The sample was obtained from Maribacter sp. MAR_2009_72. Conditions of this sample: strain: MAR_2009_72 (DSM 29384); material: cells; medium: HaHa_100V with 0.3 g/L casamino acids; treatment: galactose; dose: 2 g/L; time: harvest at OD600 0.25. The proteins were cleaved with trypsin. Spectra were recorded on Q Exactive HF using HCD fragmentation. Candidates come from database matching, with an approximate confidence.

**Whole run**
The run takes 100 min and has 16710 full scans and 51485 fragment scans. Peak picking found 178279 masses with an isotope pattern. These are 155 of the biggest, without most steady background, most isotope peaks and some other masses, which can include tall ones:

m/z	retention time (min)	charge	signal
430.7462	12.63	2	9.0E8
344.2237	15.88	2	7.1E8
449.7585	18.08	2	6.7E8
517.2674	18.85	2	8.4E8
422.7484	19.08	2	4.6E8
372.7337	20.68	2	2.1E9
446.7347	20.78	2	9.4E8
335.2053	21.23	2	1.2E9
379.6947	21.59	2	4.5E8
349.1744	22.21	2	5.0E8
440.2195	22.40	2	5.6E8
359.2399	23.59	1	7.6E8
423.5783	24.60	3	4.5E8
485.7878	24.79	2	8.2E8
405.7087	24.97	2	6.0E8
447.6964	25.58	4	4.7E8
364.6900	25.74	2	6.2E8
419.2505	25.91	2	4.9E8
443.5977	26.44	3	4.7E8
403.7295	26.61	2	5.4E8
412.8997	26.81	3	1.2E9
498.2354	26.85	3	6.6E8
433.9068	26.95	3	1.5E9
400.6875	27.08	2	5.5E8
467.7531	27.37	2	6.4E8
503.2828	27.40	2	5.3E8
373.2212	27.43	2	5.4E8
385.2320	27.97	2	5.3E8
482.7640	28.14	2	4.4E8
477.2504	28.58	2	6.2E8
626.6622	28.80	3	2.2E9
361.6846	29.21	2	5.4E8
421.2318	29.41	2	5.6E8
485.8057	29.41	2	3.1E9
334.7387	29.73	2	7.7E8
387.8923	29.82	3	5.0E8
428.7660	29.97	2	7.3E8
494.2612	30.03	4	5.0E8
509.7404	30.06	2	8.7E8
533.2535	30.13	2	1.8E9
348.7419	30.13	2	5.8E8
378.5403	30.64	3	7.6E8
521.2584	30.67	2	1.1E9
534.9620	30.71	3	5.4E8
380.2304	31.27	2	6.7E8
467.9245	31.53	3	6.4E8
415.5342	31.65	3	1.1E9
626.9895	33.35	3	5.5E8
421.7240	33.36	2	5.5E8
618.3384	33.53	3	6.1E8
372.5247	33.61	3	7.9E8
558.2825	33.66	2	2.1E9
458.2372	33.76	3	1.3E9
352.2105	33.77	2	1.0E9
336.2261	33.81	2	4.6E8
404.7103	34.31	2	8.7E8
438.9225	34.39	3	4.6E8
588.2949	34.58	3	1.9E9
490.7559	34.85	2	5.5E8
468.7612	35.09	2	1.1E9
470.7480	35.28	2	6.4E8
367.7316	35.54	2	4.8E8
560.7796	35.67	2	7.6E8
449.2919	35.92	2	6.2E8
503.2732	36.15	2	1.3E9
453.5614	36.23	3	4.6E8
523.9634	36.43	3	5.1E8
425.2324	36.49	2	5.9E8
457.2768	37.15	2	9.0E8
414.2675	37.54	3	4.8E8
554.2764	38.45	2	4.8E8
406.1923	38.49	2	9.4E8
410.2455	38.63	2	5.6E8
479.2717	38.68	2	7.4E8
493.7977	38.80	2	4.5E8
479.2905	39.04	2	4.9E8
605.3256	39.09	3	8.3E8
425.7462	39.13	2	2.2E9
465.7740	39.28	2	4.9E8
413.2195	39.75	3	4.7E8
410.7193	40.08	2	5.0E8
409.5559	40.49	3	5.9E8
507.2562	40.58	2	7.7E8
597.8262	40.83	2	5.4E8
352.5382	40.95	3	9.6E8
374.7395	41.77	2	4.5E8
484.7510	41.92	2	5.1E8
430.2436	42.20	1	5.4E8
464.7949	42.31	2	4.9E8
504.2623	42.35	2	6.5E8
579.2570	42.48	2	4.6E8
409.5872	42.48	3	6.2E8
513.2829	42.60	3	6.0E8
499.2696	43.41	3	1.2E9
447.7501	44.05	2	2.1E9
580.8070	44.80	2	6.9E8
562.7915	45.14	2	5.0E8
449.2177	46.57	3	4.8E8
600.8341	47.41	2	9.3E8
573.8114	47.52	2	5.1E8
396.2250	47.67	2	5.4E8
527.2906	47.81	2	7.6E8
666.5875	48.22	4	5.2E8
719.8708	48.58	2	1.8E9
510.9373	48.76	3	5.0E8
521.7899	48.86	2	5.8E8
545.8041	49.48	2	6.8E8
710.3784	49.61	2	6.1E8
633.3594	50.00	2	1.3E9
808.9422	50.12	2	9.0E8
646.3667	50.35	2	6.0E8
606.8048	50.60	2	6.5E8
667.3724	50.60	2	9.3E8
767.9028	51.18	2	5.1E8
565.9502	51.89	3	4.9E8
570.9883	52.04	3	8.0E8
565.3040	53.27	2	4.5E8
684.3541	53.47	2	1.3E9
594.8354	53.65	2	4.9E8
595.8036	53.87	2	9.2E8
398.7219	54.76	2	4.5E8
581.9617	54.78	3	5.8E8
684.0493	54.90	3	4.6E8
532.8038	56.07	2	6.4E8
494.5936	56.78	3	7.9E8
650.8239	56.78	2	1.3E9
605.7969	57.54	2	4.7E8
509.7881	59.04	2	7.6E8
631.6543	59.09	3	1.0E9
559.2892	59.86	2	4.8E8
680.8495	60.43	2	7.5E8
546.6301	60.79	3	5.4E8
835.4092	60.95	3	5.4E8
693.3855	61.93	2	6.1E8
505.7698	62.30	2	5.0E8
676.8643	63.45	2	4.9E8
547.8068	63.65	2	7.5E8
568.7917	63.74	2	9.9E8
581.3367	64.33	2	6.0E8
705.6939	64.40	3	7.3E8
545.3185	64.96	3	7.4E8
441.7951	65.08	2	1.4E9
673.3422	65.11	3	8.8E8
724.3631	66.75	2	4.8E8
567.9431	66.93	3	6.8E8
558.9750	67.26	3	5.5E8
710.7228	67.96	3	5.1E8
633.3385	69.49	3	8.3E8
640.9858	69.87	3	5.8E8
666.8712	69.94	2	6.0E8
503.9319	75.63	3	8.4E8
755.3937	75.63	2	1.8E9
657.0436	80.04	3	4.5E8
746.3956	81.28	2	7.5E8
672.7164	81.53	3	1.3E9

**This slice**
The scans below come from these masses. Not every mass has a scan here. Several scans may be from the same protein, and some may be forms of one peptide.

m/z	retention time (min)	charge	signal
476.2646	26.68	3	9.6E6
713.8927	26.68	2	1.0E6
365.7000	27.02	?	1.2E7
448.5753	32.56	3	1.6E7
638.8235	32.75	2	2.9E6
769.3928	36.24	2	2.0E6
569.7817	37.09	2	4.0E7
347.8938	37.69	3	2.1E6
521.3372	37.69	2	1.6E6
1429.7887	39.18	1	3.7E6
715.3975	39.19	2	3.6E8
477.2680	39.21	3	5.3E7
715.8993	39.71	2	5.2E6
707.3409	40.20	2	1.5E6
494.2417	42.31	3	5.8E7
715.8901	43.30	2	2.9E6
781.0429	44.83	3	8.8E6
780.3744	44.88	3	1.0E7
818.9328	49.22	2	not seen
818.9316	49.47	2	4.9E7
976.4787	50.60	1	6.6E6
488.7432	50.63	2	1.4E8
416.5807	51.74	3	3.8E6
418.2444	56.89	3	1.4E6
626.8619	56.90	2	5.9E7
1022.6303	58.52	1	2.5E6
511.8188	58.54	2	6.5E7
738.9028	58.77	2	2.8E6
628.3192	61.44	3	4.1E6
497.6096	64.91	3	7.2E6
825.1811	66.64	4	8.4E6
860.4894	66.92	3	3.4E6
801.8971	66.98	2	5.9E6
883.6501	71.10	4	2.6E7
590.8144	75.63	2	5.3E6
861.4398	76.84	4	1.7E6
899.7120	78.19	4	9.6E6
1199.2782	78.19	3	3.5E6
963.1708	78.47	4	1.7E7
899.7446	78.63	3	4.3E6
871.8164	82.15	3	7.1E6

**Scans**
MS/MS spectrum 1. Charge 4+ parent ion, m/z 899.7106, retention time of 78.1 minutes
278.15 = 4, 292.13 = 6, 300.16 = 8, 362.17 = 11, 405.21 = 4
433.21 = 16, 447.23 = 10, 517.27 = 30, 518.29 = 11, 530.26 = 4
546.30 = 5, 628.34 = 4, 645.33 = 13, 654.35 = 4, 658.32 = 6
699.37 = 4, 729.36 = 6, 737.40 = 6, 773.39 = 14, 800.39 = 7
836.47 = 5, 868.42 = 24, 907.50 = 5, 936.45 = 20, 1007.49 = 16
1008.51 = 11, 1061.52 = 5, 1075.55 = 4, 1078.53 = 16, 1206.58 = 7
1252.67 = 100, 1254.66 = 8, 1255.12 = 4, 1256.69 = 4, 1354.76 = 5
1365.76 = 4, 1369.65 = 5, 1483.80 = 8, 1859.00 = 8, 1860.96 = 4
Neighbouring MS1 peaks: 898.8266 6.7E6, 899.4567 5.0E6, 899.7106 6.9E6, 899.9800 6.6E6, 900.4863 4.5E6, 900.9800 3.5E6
Fragment annotation:
  292.13 internal-YQ
  433.21 internal-PTAY
  517.27 y(5)+
  530.26 internal-PPTAY
  645.33 y(6)+
  654.35 b(7)-H2O+
  658.32 internal-PPTAYQ
  773.39 y(7)+
  868.42 y(16)++
  936.45 y(8)+
  1007.49 y(9)+
  1078.53 y(10)+
  1206.58 y(11)+
  1354.76 b(13)+
  1369.65 y(12)+
  1483.80 b(14)+
Interpretation: ALATDLSILNKDVELFN[Deamidated]PPTAYQAAYQQPTGSR selected as M+2 - 75% / ALATDLSILNKDVELFNPPTAYQAAYQQPTGSR selected as M+3 - 15%

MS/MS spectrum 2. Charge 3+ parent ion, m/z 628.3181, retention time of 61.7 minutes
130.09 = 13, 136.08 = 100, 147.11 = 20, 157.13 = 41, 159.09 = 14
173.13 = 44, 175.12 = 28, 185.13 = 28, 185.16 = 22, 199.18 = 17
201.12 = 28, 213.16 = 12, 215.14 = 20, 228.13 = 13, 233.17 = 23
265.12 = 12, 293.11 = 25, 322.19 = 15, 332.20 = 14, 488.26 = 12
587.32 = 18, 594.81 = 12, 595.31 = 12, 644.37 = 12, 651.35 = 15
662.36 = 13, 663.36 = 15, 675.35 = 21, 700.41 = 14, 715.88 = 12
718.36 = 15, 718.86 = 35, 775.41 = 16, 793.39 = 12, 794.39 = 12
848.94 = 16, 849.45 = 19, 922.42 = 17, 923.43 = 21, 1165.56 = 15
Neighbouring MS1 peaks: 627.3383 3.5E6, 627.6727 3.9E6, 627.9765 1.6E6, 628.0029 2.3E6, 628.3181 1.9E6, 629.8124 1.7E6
Fragment annotation:
  130.09 y(1)-NH3+
  136.08 immonium Y
  147.11 y(1)+
  594.81 y(10)++
  595.31 y(10)++ isotope
  651.35 y(11)++
  715.88 y(12)++
  794.39 b(14)-H2O++
Interpretation: ESAYEILNEKIDEAEK selected as M+2 - 55% / NFTIDPSGSYVLVANQR selected as M+2 - 20%

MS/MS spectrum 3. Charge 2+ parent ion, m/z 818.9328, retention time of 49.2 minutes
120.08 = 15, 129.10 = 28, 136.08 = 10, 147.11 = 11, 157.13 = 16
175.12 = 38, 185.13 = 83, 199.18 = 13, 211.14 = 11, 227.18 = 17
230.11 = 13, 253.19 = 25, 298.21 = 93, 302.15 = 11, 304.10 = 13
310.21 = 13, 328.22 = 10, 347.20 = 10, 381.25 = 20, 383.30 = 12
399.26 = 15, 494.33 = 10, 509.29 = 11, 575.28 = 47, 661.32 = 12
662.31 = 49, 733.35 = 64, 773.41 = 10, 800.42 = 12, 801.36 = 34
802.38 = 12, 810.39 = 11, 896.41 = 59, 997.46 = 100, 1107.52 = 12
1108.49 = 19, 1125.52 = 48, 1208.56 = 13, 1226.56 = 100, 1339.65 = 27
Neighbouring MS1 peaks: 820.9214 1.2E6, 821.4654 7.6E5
Fragment annotation:
  136.08 immonium Y
  157.13 a(2)+
  175.12 y(1)+
  185.13 b(2)+
  199.18 internal-LL-CO
  227.18 internal-LL
  230.11 internal-TQ
  298.21 b(3)+
  310.21 internal-LLT-H2O
  328.22 internal-LLT
  399.26 internal-ALLT
  494.33 b(5)-H2O+
  575.28 y(5)+
  661.32 y(12)-H2O++
  662.31 y(6)+
  733.35 y(7)+
  896.41 y(8)+
  997.46 y(9)+
  1108.49 y(10)-NH3+
  1125.52 y(10)+
  1208.56 y(11)-H2O+
  1226.56 y(11)+
  1339.65 y(12)+
Interpretation: IALLTQTYASPSTDR - 99%

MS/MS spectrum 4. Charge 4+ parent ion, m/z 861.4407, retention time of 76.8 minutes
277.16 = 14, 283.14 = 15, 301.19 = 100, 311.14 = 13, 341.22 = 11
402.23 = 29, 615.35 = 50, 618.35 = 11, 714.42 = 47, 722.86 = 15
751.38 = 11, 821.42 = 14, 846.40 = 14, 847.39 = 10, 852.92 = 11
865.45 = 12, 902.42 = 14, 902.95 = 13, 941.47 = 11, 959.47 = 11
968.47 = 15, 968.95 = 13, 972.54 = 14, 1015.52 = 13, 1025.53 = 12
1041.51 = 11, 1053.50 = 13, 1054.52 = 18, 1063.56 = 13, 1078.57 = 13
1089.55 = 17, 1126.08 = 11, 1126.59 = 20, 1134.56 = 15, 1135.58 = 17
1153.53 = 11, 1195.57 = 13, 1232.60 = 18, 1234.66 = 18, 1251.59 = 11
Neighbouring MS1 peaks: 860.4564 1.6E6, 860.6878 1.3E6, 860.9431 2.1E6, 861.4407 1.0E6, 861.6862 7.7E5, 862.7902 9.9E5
Fragment annotation: none
Interpretation: no peptide assigned

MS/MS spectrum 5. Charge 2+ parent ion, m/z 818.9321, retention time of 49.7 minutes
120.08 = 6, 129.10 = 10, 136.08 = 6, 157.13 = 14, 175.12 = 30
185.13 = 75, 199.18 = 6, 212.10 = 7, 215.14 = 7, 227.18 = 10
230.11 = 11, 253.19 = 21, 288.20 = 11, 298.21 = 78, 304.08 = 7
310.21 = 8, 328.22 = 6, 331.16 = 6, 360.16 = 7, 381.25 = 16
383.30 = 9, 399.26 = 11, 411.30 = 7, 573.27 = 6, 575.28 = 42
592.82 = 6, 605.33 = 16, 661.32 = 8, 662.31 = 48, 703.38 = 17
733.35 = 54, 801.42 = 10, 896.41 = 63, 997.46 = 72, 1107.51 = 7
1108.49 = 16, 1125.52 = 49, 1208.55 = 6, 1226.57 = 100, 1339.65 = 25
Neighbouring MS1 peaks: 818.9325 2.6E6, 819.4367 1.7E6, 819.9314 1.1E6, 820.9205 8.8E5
The same precursor as scan 3. Shared peaks include scan 3's y(5)+, y(6)+, y(7)+, y(8)+, y(9)+, y(10)+, y(11)+ and y(12)+.
Fragment annotation:
  136.08 immonium Y
  157.13 a(2)+
  175.12 y(1)+
  185.13 b(2)+
  199.18 internal-LL-CO
  212.10 internal-TQ-H2O
  215.14 internal-LT
  227.18 internal-LL
  230.11 internal-TQ
  298.21 b(3)+
  310.21 internal-LLT-H2O
  328.22 internal-LLT
  331.16 internal-TQT
  383.30 a(4)+
  399.26 internal-ALLT
  411.30 b(4)+
  575.28 y(5)+
  661.32 y(12)-H2O++
  662.31 y(6)+
  733.35 y(7)+
  896.41 y(8)+
  997.46 y(9)+
  1107.51 y(10)-H2O+
  1108.49 y(10)-NH3+
  1125.52 y(10)+
  1208.55 y(11)-H2O+
  1226.57 y(11)+
  1339.65 y(12)+
Interpretation: IALLTQTYASPSTDR - 99%

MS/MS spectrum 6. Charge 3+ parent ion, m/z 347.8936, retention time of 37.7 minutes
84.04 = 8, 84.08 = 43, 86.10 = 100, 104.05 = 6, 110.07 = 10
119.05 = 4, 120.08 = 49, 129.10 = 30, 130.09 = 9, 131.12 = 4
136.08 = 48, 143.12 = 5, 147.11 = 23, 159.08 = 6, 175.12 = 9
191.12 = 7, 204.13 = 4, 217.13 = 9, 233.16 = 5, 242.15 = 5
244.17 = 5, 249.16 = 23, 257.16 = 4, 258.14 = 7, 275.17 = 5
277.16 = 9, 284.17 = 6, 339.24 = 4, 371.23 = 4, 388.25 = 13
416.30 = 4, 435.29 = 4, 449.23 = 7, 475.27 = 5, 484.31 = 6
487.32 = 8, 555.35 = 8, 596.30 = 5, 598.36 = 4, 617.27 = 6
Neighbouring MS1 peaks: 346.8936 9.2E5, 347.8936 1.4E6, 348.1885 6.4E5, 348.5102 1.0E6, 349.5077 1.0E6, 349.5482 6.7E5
Fragment annotation:
  84.04 immonium E-H2O
  84.08 immonium K-NH3
  86.10 immonium L/I
  129.10 y(1)-H2O+
  130.09 y(1)-NH3+
  147.11 y(1)+
  244.17 y(4)++
  257.16 y(2)-H2O+
  258.14 y(2)-NH3+
  275.17 y(2)+
  371.23 b(3)+
  388.25 y(3)+
  484.31 b(4)+
  487.32 y(4)+
  555.35 b(5)+
Interpretation: KIELAVLQK - 99%

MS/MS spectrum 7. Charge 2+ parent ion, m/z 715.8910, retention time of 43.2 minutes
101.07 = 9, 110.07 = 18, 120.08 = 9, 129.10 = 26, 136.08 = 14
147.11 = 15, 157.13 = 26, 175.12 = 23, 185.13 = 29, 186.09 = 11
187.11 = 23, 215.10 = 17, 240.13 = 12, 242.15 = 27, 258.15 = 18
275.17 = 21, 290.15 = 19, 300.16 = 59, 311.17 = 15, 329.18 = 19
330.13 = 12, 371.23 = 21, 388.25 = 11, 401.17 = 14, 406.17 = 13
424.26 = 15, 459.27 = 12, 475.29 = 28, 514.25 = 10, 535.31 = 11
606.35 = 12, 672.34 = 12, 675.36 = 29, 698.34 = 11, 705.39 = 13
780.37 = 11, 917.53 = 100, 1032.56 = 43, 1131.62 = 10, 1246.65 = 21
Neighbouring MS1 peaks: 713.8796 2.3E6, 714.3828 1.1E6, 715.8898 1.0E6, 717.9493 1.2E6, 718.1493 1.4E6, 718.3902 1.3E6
Fragment annotation:
  129.10 y(1)-H2O+
  147.11 y(1)+
  157.13 a(2)+
  185.13 b(2)+
  187.11 internal-DV-CO
  215.10 internal-DV
  300.16 b(3)+
  330.13 internal-DVN[Deamidated]
  401.17 internal-ADVN[Deamidated]
  459.27 y(9)++
  514.25 b(5)+
  535.31 y(5)+
  606.35 y(6)+
  917.53 y(9)+
  1032.56 y(10)+
  1131.62 y(11)+
  1246.65 y(12)+
Interpretation: IADVN[Deamidated]PTLASTTVK - 99%

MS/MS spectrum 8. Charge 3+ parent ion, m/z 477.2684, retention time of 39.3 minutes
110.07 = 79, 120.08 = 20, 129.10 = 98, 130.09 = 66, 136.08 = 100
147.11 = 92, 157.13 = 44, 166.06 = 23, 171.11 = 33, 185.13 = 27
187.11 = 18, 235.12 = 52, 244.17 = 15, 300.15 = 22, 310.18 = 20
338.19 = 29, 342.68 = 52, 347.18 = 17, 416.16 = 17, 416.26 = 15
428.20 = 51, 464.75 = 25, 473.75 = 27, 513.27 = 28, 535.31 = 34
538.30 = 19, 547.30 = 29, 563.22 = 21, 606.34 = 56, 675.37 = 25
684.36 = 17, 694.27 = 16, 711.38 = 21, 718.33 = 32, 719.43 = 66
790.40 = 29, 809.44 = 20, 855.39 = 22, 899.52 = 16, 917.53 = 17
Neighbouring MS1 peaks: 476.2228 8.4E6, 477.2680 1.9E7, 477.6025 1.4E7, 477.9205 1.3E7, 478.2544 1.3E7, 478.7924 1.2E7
Relative to scan 7, this peptide measures about 0.98 Da lighter. Shared peaks include scan 7's b(2)+, b(3)+, y(1)+, y(5)+, y(6)+ and y(9)+. Moved by the same mass: scan 7's b(5)+ to 513.27.
Fragment annotation:
  129.10 y(1)-H2O+
  130.09 y(1)-NH3+
  147.11 y(1)+
  157.13 a(2)+
  185.13 b(2)+
  300.15 b(3)+
  513.27 b(5)+
  535.31 y(5)+
  606.34 y(6)+
  711.38 b(7)+
  719.43 y(7)+
  899.52 y(9)-H2O+
  917.53 y(9)+
Interpretation: IADVNPTLASTTVK - 99%

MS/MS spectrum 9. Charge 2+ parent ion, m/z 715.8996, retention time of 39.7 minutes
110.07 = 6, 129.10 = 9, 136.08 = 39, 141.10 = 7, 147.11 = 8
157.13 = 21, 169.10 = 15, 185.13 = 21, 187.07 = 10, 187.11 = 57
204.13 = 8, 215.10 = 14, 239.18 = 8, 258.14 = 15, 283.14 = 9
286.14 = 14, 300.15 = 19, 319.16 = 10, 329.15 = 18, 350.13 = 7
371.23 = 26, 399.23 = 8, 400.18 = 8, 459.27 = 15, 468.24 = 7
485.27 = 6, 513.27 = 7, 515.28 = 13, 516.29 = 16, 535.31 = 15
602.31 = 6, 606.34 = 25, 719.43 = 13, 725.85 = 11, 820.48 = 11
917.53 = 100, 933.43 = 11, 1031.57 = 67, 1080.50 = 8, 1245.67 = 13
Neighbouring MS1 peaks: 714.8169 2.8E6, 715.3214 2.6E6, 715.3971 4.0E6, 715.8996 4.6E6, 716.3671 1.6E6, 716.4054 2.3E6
Fragment annotation:
  129.10 y(1)-H2O+
  147.11 y(1)+
  157.13 a(2)+
  185.13 b(2)+
  187.07 internal-AD
  187.11 internal-DV-CO
  215.10 internal-DV
  286.14 internal-ADV
  300.15 b(3)+
  329.15 internal-DVN
  371.23 a(4)+
  399.23 b(4)+
  400.18 internal-ADVN
  459.27 y(9)++
  485.27 a(5)+
  513.27 b(5)+
  516.29 y(10)++
  535.31 y(5)+
  606.34 y(6)+
  719.43 y(7)+
  820.48 y(8)+
  917.53 y(9)+
  1031.57 y(10)+
  1245.67 y(12)+
Interpretation: IADVNPTLASTTVK selected as M+1 - 99%

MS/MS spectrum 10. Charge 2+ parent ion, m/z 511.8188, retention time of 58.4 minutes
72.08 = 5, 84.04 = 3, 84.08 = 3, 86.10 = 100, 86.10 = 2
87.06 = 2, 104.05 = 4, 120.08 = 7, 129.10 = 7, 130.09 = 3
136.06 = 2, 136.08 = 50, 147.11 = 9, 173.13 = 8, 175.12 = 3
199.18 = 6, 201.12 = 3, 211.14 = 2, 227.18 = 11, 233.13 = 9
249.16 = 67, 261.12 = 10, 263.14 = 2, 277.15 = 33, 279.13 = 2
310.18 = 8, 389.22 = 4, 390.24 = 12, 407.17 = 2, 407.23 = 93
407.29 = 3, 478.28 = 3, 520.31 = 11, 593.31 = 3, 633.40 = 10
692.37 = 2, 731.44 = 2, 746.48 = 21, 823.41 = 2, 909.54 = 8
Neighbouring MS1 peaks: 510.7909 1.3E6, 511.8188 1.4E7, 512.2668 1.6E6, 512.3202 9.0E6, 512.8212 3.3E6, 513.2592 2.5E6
Fragment annotation:
  84.08 immonium K-NH3
  86.10 immonium L/I
  129.10 y(1)-H2O+
  130.09 y(1)-NH3+
  136.08 immonium Y
  147.11 y(1)+
  199.18 internal-IL-CO
  211.14 internal-IP
  227.18 internal-IL
  233.13 internal-PY-CO
  249.16 a(2)+
  261.12 internal-PY
  277.15 b(2)+
  310.18 y(2)+
  389.22 y(3)-H2O+
  390.24 b(3)+
  407.23 y(3)+
  520.31 y(4)+
  633.40 y(5)+
  746.48 y(6)+
  909.54 y(7)+
Interpretation: IYILIPYK - 99%

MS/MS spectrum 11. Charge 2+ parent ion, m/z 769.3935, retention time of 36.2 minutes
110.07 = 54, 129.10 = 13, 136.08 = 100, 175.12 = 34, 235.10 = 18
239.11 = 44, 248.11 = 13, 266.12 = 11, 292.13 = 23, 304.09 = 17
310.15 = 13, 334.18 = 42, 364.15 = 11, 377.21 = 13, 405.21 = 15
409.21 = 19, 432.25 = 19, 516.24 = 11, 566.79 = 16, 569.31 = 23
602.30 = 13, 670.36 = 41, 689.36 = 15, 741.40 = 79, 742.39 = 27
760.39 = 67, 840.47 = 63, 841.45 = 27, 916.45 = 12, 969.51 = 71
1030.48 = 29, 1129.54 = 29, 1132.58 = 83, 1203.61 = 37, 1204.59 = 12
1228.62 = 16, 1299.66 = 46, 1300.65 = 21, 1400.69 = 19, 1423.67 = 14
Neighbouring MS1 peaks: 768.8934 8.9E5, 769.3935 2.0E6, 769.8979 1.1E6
Fragment annotation:
  110.07 immonium H
  136.08 immonium Y
  175.12 y(1)+
  239.11 b(2)+
  310.15 b(3)+
  405.21 internal-FTGV
  409.21 b(4)+
  760.39 p-H2O++
  916.45 y(8)+
  1030.48 y(9)+
  1129.54 y(10)+
  1228.62 y(11)+
  1299.66 y(12)+
  1400.69 y(13)+
Interpretation: HTAVVNSFTGVYSR - 99%

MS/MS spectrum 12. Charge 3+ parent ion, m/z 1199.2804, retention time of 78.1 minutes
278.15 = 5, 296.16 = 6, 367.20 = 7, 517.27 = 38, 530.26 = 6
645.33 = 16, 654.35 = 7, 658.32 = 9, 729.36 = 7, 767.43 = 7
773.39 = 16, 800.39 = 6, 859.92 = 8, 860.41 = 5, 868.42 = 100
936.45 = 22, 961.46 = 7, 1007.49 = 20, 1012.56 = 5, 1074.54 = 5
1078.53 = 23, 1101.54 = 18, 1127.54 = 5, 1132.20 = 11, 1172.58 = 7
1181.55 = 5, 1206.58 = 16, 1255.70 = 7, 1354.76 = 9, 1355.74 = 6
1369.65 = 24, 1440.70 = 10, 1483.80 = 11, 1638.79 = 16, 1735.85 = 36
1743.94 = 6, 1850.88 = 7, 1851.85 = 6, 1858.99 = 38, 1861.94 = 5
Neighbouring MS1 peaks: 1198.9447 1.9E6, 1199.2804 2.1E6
Fragment annotation:
  278.15 internal-PPT-H2O
  296.16 internal-PPT
  367.20 internal-PPTA
  517.27 y(5)+
  530.26 internal-PPTAY
  645.33 y(6)+
  654.35 b(7)-H2O+
  658.32 internal-PPTAYQ
  767.43 b(8)-H2O+
  773.39 y(7)+
  859.92 y(16)-NH3++
  868.42 y(16)++
  936.45 y(8)+
  1007.49 y(9)+
  1012.56 b(10)+
  1078.53 y(10)+
  1206.58 y(11)+
  1255.70 b(12)+
  1354.76 b(13)+
  1369.65 y(12)+
  1440.70 y(13)+
  1483.80 b(14)+
  1638.79 y(15)+
  1735.85 y(16)+
  1743.94 b(16)+
  1850.88 y(17)+
  1858.99 b(17)+
Interpretation: ALATDLSILNKDVELFN[Deamidated]PPTAYQAAYQQPTGSR selected as M+2 - 80% / ALATDLSILNKDVELFNPPTAYQAAYQQPTGSR selected as M+3 - 10%

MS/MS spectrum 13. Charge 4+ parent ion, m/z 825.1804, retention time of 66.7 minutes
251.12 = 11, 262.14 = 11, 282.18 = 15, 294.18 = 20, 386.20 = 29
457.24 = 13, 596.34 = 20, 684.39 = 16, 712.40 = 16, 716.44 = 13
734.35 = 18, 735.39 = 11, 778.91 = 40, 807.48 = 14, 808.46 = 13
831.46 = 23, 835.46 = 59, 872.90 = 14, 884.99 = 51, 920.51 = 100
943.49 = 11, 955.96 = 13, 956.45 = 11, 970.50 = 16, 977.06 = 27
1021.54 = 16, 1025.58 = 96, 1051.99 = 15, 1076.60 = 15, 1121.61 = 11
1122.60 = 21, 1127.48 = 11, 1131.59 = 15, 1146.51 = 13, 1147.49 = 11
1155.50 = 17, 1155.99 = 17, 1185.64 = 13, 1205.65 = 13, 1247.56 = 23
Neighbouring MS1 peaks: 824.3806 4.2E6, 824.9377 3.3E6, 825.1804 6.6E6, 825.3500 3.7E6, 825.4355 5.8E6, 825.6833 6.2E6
Fragment annotation: none
Interpretation: none found

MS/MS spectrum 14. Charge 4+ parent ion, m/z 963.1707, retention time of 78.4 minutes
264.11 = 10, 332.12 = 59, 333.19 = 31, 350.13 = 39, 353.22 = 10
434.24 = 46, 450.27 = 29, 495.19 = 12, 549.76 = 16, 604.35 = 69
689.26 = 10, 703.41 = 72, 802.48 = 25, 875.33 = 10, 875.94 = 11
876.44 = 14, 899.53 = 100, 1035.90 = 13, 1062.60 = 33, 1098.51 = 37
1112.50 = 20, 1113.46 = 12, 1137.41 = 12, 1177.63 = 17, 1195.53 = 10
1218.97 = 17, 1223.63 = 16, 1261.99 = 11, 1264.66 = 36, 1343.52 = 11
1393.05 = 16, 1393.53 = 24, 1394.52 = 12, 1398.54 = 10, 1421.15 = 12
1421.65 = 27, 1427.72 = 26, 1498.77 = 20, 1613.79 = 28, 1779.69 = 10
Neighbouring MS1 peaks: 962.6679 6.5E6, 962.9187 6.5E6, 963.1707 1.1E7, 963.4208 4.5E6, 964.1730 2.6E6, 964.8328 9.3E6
Fragment annotation:
  332.12 b(3)-H2O+
  333.19 y(2)+
  350.13 b(3)+
  353.22 internal-PVVG
  434.24 y(3)+
  450.27 y(8)++
  495.19 b(4)-H2O+
  604.35 y(5)+
  703.41 y(6)+
  802.48 y(7)+
  875.94 y(15)++
  876.44 y(15)++ isotope
  899.53 y(8)+
  1062.60 y(9)+
  1177.63 y(10)+
  1195.53 y(29)+++
  1264.66 y(11)+
  1421.15 y(23)++
  1421.65 y(23)++ isotope
  1427.72 y(12)+
  1498.77 y(13)+
  1613.79 y(14)+
Interpretation: DFSYSYNEPMHNDYFWHDAYSDYPVVGITWK selected as M+3 - 80% / DFSYSYN[Deamidated]EPMHNDYFWHDAYSDYPVVGITWK selected as M+2 - 10% / DFSYSYNEPMHN[Deamidated]DYFWHDAYSDYPVVGITWK selected as M+2 - 5%

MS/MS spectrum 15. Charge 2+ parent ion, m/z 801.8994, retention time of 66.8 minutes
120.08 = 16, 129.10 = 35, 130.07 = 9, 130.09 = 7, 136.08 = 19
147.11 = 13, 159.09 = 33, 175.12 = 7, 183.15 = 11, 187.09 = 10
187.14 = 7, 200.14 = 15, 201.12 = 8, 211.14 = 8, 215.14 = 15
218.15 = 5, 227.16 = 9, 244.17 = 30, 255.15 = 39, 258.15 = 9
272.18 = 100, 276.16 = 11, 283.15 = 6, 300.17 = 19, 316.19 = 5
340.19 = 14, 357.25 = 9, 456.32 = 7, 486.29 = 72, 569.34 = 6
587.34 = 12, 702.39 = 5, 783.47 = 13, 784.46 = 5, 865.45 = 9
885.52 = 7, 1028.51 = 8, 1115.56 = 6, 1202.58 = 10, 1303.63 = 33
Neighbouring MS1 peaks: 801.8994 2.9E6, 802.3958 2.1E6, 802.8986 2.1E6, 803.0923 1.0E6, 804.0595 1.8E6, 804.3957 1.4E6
Fragment annotation:
  129.10 y(1)-H2O+
  130.09 y(1)-NH3+
  136.08 immonium Y
  147.11 y(1)+
  159.09 immonium W
  183.15 internal-LP-CO
  187.14 internal-IT-CO
  211.14 internal-LP
  215.14 internal-IT
  244.17 y(2)+
  272.18 a(2)+
  300.17 b(2)+
  357.25 y(3)+
  456.32 y(4)+
  702.39 y(6)+
  865.45 y(7)+
  1028.51 y(8)+
  1115.56 y(9)+
  1202.58 y(10)+
  1303.63 y(11)+
Interpretation: WITSSYYMDVLPK - 99%

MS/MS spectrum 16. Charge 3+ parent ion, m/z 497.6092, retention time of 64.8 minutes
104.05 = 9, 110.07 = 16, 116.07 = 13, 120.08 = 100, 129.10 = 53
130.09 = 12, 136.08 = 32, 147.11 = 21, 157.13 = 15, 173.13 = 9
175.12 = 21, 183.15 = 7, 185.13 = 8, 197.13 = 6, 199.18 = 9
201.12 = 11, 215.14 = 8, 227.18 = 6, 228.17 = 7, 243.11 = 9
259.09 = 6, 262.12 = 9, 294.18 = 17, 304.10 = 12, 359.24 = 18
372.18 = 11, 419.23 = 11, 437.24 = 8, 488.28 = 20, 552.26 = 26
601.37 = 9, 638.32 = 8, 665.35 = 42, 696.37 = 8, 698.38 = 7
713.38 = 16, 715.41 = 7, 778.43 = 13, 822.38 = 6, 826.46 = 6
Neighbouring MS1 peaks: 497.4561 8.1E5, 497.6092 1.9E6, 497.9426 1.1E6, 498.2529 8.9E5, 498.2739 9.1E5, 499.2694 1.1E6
Fragment annotation:
  120.08 immonium F
  129.10 y(1)-H2O+
  130.09 y(1)-NH3+
  147.11 y(1)+
  199.18 internal-LL-CO
  227.18 internal-LL
  228.17 b(2)+
  259.09 internal-DE[Methyl]
  294.18 y(2)+
  372.18 internal-LDE[Methyl]
  419.23 y(3)-H2O+
  437.24 y(3)+
  552.26 y(4)+
  665.35 y(5)+
  696.37 y(11)++
  713.38 b(6)+
  778.43 y(6)+
  826.46 b(7)+
Interpretation: VKIDQELLDE[Methyl]FK - 90%

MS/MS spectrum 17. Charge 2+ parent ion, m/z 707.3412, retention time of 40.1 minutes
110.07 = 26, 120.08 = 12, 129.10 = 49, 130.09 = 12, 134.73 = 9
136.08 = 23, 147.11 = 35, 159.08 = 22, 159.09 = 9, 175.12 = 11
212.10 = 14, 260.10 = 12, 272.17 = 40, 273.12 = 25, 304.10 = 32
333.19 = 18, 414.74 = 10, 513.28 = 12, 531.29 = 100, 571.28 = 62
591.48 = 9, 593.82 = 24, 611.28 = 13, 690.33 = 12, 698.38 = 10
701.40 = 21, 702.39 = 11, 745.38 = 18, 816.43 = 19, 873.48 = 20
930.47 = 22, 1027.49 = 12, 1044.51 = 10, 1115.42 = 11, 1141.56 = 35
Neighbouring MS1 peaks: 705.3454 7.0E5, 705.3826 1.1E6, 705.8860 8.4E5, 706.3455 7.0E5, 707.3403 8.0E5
Fragment annotation:
  129.10 y(1)-H2O+
  130.09 y(1)-NH3+
  147.11 y(1)+
  159.08 b(2)+
  159.09 immonium W
  212.10 internal-NP
  273.12 b(3)+
  333.19 y(2)+
  513.28 y(4)-H2O+
  531.29 y(4)+
  571.28 y(10)++
  611.28 internal-PNNDGL
  701.40 y(6)+
  816.43 y(7)+
  930.47 y(8)+
  1027.49 y(9)-NH3+
  1044.51 y(9)+
  1141.56 y(10)+
Interpretation: TGNPNNDGLPTWK - 99%

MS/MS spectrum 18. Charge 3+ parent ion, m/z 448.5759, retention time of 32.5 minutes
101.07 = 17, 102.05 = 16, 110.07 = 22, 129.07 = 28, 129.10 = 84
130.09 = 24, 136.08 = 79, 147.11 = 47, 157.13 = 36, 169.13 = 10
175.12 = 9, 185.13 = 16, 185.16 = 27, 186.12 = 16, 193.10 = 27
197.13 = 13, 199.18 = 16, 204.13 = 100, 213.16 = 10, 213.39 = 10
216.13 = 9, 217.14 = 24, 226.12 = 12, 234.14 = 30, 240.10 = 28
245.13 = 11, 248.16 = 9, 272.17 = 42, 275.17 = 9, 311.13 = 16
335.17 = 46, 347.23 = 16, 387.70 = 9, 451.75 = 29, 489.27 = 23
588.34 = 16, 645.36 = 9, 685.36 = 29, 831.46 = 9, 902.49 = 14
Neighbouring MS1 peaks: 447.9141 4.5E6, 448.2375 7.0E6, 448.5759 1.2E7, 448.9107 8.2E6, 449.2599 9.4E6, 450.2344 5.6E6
Fragment annotation:
  101.07 immonium Q
  102.05 a(1)+
  129.10 y(1)-H2O+
  130.09 y(1)-NH3+
  147.11 y(1)+
  240.10 b(2)-H2O+
  311.13 b(3)-H2O+
  451.75 y(9)++
  489.27 y(5)+
  588.34 y(6)+
  831.46 y(8)+
  902.49 y(9)+
Interpretation: EQAIADKVGGLDK - 90%

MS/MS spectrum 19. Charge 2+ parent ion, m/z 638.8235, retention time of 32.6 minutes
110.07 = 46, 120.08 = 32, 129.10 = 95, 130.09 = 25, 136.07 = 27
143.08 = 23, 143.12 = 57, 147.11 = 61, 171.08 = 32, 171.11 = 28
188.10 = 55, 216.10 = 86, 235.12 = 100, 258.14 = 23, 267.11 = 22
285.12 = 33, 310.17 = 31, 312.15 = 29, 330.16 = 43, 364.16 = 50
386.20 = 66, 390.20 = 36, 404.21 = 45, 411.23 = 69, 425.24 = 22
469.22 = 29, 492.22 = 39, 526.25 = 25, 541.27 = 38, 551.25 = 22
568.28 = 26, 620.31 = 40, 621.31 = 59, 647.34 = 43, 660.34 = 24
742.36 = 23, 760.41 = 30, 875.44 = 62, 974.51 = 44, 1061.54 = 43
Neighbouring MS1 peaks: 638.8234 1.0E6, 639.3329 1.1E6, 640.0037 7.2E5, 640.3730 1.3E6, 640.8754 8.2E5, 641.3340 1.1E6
Fragment annotation:
  129.10 y(1)-H2O+
  130.09 y(1)-NH3+
  147.11 y(1)+
  188.10 a(2)+
  216.10 b(2)+
  258.14 y(2)-H2O+
  285.12 b(3)-H2O+
  390.20 y(3)+
  647.34 y(6)+
  760.41 y(7)+
  875.44 y(8)+
  974.51 y(9)+
  1061.54 y(10)+
Interpretation: NTSVDISAVNEK - 99%

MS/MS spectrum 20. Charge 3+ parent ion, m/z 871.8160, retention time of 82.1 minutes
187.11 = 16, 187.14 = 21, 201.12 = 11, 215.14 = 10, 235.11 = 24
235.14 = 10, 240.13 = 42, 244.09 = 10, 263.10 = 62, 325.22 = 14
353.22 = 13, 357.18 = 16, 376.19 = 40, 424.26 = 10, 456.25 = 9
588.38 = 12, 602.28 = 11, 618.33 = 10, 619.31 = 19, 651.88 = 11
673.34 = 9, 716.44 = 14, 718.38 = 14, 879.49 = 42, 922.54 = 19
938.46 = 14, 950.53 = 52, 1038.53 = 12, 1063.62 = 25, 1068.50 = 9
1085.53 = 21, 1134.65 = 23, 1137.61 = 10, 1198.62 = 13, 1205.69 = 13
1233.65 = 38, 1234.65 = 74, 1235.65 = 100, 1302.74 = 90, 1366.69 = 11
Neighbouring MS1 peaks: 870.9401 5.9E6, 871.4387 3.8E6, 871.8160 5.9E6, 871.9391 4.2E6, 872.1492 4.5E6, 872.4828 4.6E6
Fragment annotation:
  187.14 y(3)++
  215.14 internal-TL
  235.11 internal-AY
  235.14 a(2)+
  240.13 internal-PAA
  244.09 internal-NE
  353.22 internal-IPAA
  357.18 internal-NEL
  424.26 internal-PAAIA
  456.25 internal-NELV
  588.38 y(5)+
  602.28 b(5)-NH3+
  619.31 b(5)+
  651.88 y(12)++
  718.38 b(6)+
  879.49 y(7)+
  938.46 b(8)+
  950.53 y(8)+
  1063.62 y(9)+
  1068.50 b(9)-NH3+
  1085.53 b(9)+
  1134.65 y(10)+
  1198.62 b(10)+
  1205.69 y(11)+
  1302.74 y(12)+
Interpretation: VYNELVYGFIIPAAIAYQNTLIK - 99%

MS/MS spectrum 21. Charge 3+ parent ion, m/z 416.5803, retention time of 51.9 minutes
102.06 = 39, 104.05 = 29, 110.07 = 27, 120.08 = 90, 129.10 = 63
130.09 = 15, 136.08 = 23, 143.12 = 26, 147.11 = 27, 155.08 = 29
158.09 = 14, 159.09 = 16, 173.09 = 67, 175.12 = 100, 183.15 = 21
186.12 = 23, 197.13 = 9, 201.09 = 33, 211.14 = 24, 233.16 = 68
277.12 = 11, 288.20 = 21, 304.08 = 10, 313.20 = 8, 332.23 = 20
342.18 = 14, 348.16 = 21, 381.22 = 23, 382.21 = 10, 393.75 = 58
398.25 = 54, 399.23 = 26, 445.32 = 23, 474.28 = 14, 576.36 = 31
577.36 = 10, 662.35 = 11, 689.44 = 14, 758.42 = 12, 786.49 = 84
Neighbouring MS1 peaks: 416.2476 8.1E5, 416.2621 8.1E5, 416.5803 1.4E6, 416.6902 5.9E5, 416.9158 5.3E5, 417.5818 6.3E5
Fragment annotation:
  102.06 immonium E
  104.05 immonium M
  120.08 immonium F
  129.10 y(1)-H2O+
  130.09 y(1)-NH3+
  147.11 y(1)+
  173.09 a(2)+
  183.15 internal-IP-CO
  186.12 internal-GK
  201.09 b(2)+
  211.14 internal-IP
  277.12 internal-EF
  332.23 y(3)+
  342.18 internal-PLM
  348.16 b(3)+
  393.75 y(7)++
  445.32 y(4)+
  576.36 y(5)+
  689.44 y(6)+
  786.49 y(7)+
Interpretation: AEFIPLMIGKK selected as M+1 - 99%

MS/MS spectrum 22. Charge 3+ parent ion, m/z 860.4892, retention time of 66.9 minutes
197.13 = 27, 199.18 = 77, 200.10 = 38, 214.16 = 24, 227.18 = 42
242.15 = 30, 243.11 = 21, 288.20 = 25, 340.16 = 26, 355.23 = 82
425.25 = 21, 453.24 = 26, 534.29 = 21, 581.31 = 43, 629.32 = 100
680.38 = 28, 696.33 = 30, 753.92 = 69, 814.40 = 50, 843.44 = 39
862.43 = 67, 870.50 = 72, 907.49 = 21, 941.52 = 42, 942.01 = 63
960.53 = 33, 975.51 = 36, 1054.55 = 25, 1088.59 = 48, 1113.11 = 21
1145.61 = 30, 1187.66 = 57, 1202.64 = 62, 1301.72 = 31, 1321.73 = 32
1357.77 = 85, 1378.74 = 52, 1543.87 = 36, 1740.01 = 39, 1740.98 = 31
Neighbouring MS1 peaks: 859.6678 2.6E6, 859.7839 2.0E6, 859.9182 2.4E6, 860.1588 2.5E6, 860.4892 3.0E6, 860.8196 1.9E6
Fragment annotation:
  199.18 a(2)+
  227.18 b(2)+
  340.16 internal-NQP
  355.23 b(3)+
  870.50 y(16)++
  960.53 y(8)+
  1088.59 y(9)+
  1187.66 y(10)+
  1357.77 y(12)+
  1543.87 y(14)+
Interpretation: LIQIENQPVSVGIVQDITEQVKK selected as M+1 - 80% / LIQIEN[Deamidated]QPVSVGIVQDITEQVKK - 5%

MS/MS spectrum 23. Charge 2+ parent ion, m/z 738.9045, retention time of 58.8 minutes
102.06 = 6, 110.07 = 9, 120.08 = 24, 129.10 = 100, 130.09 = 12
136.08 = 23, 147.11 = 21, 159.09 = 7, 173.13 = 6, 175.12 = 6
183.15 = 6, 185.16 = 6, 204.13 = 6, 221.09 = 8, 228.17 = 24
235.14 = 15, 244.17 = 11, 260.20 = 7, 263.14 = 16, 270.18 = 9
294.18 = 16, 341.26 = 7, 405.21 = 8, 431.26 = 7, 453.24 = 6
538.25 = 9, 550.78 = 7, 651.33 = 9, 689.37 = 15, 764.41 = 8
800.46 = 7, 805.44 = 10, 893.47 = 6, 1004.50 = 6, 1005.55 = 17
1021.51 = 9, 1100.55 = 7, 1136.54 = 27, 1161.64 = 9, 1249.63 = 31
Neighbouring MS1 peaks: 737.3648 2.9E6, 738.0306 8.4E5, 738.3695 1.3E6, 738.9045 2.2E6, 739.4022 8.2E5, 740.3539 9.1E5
Compared with scan 16, this peptide measures about 14.01 Da lighter. Recurring here: scan 16's b(2)+, y(1)+ and y(2)+. Shifted by that mass, divided by the ion's charge: scan 16's y(4)+ to 538.25, y(5)+ to 651.33, y(6)+ to 764.41, y(11)++ to 689.37.
Fragment annotation:
  102.06 immonium E
  120.08 immonium F
  129.10 y(1)-H2O+
  130.09 y(1)-NH3+
  147.11 y(1)+
  228.17 b(2)+
  294.18 y(2)+
  341.26 b(3)+
  405.21 y(3)-H2O+
  538.25 y(4)+
  651.33 y(5)+
  689.37 y(11)++
  764.41 y(6)+
  893.47 y(7)+
  1004.50 y(8)-NH3+
  1021.51 y(8)+
  1136.54 y(9)+
  1249.63 y(10)+
Interpretation: VKIDQELLDEFK - 99%

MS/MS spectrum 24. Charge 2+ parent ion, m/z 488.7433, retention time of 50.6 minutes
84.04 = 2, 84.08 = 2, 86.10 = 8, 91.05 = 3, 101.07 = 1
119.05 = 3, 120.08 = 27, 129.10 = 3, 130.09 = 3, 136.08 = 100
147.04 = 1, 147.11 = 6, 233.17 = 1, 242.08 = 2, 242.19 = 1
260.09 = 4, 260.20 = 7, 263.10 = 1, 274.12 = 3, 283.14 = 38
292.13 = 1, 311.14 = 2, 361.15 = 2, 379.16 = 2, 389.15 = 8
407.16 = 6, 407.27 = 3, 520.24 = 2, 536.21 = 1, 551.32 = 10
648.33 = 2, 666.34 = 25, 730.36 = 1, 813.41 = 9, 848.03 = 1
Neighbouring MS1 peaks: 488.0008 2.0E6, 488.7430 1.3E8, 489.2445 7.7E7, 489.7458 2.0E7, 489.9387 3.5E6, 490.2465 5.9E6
Fragment annotation:
  84.08 immonium K-NH3
  86.10 immonium L/I
  120.08 immonium F
  129.10 y(1)-H2O+
  130.09 y(1)-NH3+
  136.08 immonium Y
  147.11 y(1)+
  242.08 internal-DGS-H2O
  242.19 y(2)-H2O+
  260.09 internal-DGS
  260.20 y(2)+
  263.10 internal-FD
  283.14 a(2)+
  311.14 b(2)+
  407.16 internal-FDGS
  407.27 y(3)+
  551.32 y(5)+
  648.33 y(6)-H2O+
  666.34 y(6)+
  813.41 y(7)+
Interpretation: YFDGSFIK - 99%

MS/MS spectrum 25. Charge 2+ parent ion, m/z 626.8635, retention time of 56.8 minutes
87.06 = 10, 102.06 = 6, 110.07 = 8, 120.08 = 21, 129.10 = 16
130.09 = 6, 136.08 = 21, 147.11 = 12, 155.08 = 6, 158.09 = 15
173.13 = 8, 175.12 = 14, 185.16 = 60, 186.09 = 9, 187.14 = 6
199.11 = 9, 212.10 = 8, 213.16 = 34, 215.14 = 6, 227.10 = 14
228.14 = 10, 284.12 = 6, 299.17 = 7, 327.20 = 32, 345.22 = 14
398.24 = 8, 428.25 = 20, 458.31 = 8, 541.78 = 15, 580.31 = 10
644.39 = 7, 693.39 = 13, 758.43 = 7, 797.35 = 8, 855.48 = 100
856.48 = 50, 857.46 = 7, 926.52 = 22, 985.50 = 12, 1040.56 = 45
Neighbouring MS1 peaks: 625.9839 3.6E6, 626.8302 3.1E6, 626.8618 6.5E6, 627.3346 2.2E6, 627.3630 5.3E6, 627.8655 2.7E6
Fragment annotation:
  87.06 immonium N
  158.09 y(1)-NH3+
  175.12 y(1)+
  185.16 a(2)+
  186.09 internal-NA
  212.10 internal-PN
  213.16 b(2)+
  228.14 internal-LN
  299.17 internal-LNA
  327.20 b(3)+
  345.22 y(3)+
  398.24 b(4)+
  428.25 y(7)++
  458.31 y(4)+
  644.39 y(5)+
  758.43 y(6)+
  855.48 y(7)+
  926.52 y(8)+
  1040.56 y(9)+
Interpretation: VLNAPNWIGIR - 99%

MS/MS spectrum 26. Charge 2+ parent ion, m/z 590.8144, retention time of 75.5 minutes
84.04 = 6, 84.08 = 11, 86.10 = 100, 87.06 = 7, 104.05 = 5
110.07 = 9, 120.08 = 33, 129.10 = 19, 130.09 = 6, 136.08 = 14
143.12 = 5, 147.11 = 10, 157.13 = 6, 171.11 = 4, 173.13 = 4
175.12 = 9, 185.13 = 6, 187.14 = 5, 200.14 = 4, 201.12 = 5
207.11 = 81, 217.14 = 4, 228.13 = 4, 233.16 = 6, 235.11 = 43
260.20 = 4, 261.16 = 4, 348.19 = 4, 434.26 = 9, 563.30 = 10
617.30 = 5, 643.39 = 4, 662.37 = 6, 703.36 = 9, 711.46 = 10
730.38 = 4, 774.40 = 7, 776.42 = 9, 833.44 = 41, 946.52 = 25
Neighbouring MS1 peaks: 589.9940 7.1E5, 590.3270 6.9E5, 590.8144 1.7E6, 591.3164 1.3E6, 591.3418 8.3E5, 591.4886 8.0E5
Fragment annotation:
  84.04 immonium E-H2O
  84.08 immonium K-NH3
  86.10 immonium L/I
  87.06 immonium N
  120.08 immonium F
  129.10 y(1)-H2O+
  130.09 y(1)-NH3+
  143.12 internal-LG-CO
  147.11 y(1)+
  171.11 internal-LG
  173.13 internal-SL-CO
  201.12 internal-SL
  207.11 a(2)+
  233.16 internal-FL-CO
  235.11 b(2)+
  260.20 y(2)+
  261.16 internal-FL
  348.19 b(3)+
  434.26 y(4)+
  563.30 y(5)+
  662.37 y(6)+
  776.42 y(7)+
  833.44 y(8)+
  946.52 y(9)+
Interpretation: SFLGNVESSLK - 99%

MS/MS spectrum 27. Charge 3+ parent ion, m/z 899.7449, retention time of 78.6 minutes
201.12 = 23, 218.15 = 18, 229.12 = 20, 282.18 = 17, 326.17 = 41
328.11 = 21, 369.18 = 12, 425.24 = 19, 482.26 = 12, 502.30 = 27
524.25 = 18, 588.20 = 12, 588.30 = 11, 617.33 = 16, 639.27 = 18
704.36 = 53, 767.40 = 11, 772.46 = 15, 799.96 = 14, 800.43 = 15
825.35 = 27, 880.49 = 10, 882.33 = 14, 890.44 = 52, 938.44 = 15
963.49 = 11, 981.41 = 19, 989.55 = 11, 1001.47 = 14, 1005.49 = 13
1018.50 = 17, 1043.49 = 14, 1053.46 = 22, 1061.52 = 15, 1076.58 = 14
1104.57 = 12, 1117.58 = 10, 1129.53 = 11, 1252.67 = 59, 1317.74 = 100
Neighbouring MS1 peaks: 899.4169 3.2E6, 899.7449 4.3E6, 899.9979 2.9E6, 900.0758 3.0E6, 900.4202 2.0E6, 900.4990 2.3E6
Fragment annotation:
  201.12 a(2)+
  218.15 y(2)+
  229.12 b(2)+
  326.17 internal-PID
  328.11 internal-PDD
  425.24 internal-PIDV
  502.30 y(6)+
  588.20 internal-PDDME
  588.30 internal-PIDVY
  617.33 y(7)+
  704.36 y(8)+
  800.43 b(7)+
  890.44 y(9)+
  963.49 b(8)+
  1001.47 y(10)-NH3+
  1018.50 y(10)+
  1129.53 y(11)-NH3+
Interpretation: EVFPIDVYPDDMEQQWSDGGGIAK selected as M+1 - 90%

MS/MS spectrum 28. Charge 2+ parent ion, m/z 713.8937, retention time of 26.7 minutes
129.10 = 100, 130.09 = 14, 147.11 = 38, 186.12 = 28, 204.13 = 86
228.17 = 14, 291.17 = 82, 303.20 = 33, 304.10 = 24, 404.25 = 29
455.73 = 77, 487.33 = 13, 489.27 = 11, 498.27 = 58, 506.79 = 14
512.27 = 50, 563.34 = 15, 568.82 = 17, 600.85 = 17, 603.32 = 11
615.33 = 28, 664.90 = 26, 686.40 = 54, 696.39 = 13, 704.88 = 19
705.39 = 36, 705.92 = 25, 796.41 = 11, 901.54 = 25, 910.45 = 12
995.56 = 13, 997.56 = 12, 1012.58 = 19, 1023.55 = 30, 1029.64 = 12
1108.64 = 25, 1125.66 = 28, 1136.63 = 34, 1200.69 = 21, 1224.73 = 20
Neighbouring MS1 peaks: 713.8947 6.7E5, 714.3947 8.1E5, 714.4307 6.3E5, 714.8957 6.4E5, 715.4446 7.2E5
Fragment annotation:
  129.10 y(1)-H2O+
  130.09 y(1)-NH3+
  147.11 y(1)+
  186.12 y(2)-H2O+
  204.13 y(2)+
  291.17 y(3)+
  404.25 y(4)+
  455.73 b(7)++
  512.27 b(8)++
  568.82 b(9)++
  603.32 b(10)-H2O++
  704.88 p-H2O++
  705.39 p-NH3++
  796.41 b(6)+
  910.45 b(7)+
  1023.55 b(8)+
  1136.63 b(9)+
Interpretation: RPLYHENILSGK - 99%

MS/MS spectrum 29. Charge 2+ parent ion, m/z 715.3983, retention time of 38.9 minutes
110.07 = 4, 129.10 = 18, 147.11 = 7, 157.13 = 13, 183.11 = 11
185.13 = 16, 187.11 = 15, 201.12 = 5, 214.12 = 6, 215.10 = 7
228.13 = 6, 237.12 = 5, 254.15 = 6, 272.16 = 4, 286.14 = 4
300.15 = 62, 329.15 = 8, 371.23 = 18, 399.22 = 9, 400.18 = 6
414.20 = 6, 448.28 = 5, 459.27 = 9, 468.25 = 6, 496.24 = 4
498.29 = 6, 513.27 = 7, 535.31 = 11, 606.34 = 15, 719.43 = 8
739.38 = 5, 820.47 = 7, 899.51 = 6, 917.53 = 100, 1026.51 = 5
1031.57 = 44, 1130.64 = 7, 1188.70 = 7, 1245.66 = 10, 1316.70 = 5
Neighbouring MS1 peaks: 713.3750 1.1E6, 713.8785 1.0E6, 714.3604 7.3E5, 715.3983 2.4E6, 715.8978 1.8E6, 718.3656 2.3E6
Same neutral mass as scan 8, in a different charge state and at about the same time. The peaks in common include scan 8's b(2)+, b(3)+, b(5)+, y(1)+, y(5)+, y(6)+, y(7)+ and y(9)+.
Fragment annotation:
  129.10 y(1)-H2O+
  147.11 y(1)+
  157.13 a(2)+
  183.11 internal-TV-H2O
  185.13 b(2)+
  187.11 internal-DV-CO
  201.12 internal-TV
  214.12 internal-VN
  215.10 internal-DV
  272.16 a(3)+
  286.14 internal-ADV
  300.15 b(3)+
  329.15 internal-DVN
  371.23 a(4)+
  399.22 b(4)+
  400.18 internal-ADVN
  448.28 y(4)+
  459.27 y(9)++
  496.24 b(5)-NH3+
  513.27 b(5)+
  535.31 y(5)+
  606.34 y(6)+
  719.43 y(7)+
  820.47 y(8)+
  899.51 y(9)-H2O+
  917.53 y(9)+
  1031.57 y(10)+
  1130.64 y(11)+
  1245.66 y(12)+
  1316.70 y(13)+
Interpretation: IADVNPTLASTTVK - 99%

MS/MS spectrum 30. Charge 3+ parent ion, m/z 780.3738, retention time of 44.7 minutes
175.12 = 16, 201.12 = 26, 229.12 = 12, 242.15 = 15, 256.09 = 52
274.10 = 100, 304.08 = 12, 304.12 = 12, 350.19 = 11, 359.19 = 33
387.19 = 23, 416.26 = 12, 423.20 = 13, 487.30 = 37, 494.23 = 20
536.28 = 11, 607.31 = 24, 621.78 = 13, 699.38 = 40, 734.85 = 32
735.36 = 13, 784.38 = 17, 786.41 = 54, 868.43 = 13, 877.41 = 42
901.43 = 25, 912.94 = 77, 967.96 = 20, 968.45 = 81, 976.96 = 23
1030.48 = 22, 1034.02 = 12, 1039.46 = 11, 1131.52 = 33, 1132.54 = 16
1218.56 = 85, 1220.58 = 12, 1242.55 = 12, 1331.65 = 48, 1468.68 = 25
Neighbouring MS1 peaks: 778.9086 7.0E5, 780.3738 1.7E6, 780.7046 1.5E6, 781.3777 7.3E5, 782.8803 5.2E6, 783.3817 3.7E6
Fragment annotation:
  175.12 y(1)+
  201.12 internal-LS
  229.12 internal-DL
  242.15 internal-LQ
  256.09 b(3)-H2O+
  274.10 b(3)+
  350.19 y(6)++
  359.19 a(4)+
  387.19 b(4)+
  416.26 y(3)+
  423.20 internal-GEVH
  487.30 y(4)+
  699.38 y(6)+
  734.85 y(13)++
  784.38 y(14)++
  786.41 y(7)+
  868.43 y(16)-H2O++
  877.41 y(16)++
  901.43 y(8)+
  912.94 y(17)++
  967.96 y(18)-H2O++
  968.45 y(18)-NH3++
  976.96 y(18)++
  1030.48 y(9)+
  1131.52 y(10)+
  1218.56 y(11)+
  1331.65 y(12)+
  1468.68 y(13)+
Interpretation: ASDLQAGEVHLSTEDSPDAQIR - 99%

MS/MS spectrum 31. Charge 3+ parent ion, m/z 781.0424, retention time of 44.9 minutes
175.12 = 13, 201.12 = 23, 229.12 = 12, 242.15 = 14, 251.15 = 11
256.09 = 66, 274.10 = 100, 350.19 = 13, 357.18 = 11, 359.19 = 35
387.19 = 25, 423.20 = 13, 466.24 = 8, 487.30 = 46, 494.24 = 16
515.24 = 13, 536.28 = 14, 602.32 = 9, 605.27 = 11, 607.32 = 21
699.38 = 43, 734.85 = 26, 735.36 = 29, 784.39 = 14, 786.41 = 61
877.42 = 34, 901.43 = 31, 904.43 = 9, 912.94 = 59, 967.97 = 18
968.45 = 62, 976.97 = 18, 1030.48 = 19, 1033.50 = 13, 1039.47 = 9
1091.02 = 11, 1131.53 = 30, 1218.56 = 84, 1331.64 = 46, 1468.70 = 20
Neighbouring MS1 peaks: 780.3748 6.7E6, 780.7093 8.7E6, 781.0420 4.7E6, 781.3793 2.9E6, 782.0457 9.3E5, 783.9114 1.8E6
Fragment annotation:
  175.12 y(1)+
  201.12 internal-LS
  229.12 internal-DL
  242.15 internal-LQ
  251.15 internal-HL
  256.09 b(3)-H2O+
  274.10 b(3)+
  357.18 internal-DLQ
  359.19 a(4)+
  387.19 b(4)+
  423.20 internal-GEVH
  487.30 y(4)+
  515.24 b(5)+
  602.32 y(5)+
  699.38 y(6)+
  734.85 y(13)++
  735.36 y(13)++ isotope
  784.39 y(14)++
  786.41 y(7)+
  877.42 y(16)++
  901.43 y(8)+
  904.43 y(17)-NH3++
  912.94 y(17)++
  967.97 y(18)-H2O++
  968.45 y(18)-NH3++
  976.97 y(18)++
  1030.48 y(9)+
  1033.50 y(19)++
  1091.02 y(20)++
  1131.53 y(10)+
  1218.56 y(11)+
  1331.64 y(12)+
  1468.70 y(13)+
Interpretation: ASDLQAGEVHLSTEDSPDAQIR selected as M+2 - 99%

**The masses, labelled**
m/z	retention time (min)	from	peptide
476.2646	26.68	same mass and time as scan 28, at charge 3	RPLYHENILSGK
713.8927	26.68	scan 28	RPLYHENILSGK
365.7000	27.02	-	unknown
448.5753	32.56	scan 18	EQAIADKVGGLDK
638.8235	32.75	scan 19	NTSVDISAVNEK
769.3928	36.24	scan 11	HTAVVNSFTGVYSR
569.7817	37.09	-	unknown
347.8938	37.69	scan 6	KIELAVLQK
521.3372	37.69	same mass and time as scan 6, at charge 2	KIELAVLQK
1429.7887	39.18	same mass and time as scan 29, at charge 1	IADVNPTLASTTVK
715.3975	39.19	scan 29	IADVNPTLASTTVK
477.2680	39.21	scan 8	IADVNPTLASTTVK
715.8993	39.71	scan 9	IADVNPTLASTTVK selected as M+1
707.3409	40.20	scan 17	TGNPNNDGLPTWK
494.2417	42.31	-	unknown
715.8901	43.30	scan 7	IADVN[Deamidated]PTLASTTVK
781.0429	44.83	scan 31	ASDLQAGEVHLSTEDSPDAQIR selected as M+2
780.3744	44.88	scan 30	ASDLQAGEVHLSTEDSPDAQIR
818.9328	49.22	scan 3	IALLTQTYASPSTDR
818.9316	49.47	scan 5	IALLTQTYASPSTDR
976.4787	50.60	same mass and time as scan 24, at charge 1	YFDGSFIK
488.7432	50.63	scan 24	YFDGSFIK
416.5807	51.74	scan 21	AEFIPLMIGKK selected as M+1
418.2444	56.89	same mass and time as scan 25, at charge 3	VLNAPNWIGIR
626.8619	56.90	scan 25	VLNAPNWIGIR
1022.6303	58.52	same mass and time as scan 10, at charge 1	IYILIPYK
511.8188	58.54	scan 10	IYILIPYK
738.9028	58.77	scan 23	VKIDQELLDEFK
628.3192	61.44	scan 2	ESAYEILNEKIDEAEK selected as M+2 (uncertain)
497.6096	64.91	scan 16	VKIDQELLDE[Methyl]FK
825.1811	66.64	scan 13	unknown
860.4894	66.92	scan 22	LIQIENQPVSVGIVQDITEQVKK selected as M+1 (uncertain)
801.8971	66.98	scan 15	WITSSYYMDVLPK
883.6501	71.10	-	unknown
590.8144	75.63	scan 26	SFLGNVESSLK
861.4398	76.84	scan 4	unknown
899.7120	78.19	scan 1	ALATDLSILNKDVELFN[Deamidated]PPTAYQAAYQQPTGSR selected as M+2 (uncertain)
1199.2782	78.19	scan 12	ALATDLSILNKDVELFN[Deamidated]PPTAYQAAYQQPTGSR selected as M+2 (uncertain)
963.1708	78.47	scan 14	DFSYSYNEPMHNDYFWHDAYSDYPVVGITWK selected as M+3 (uncertain)
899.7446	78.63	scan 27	EVFPIDVYPDDMEQQWSDGGGIAK selected as M+1
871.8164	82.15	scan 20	VYNELVYGFIIPAAIAYQNTLIK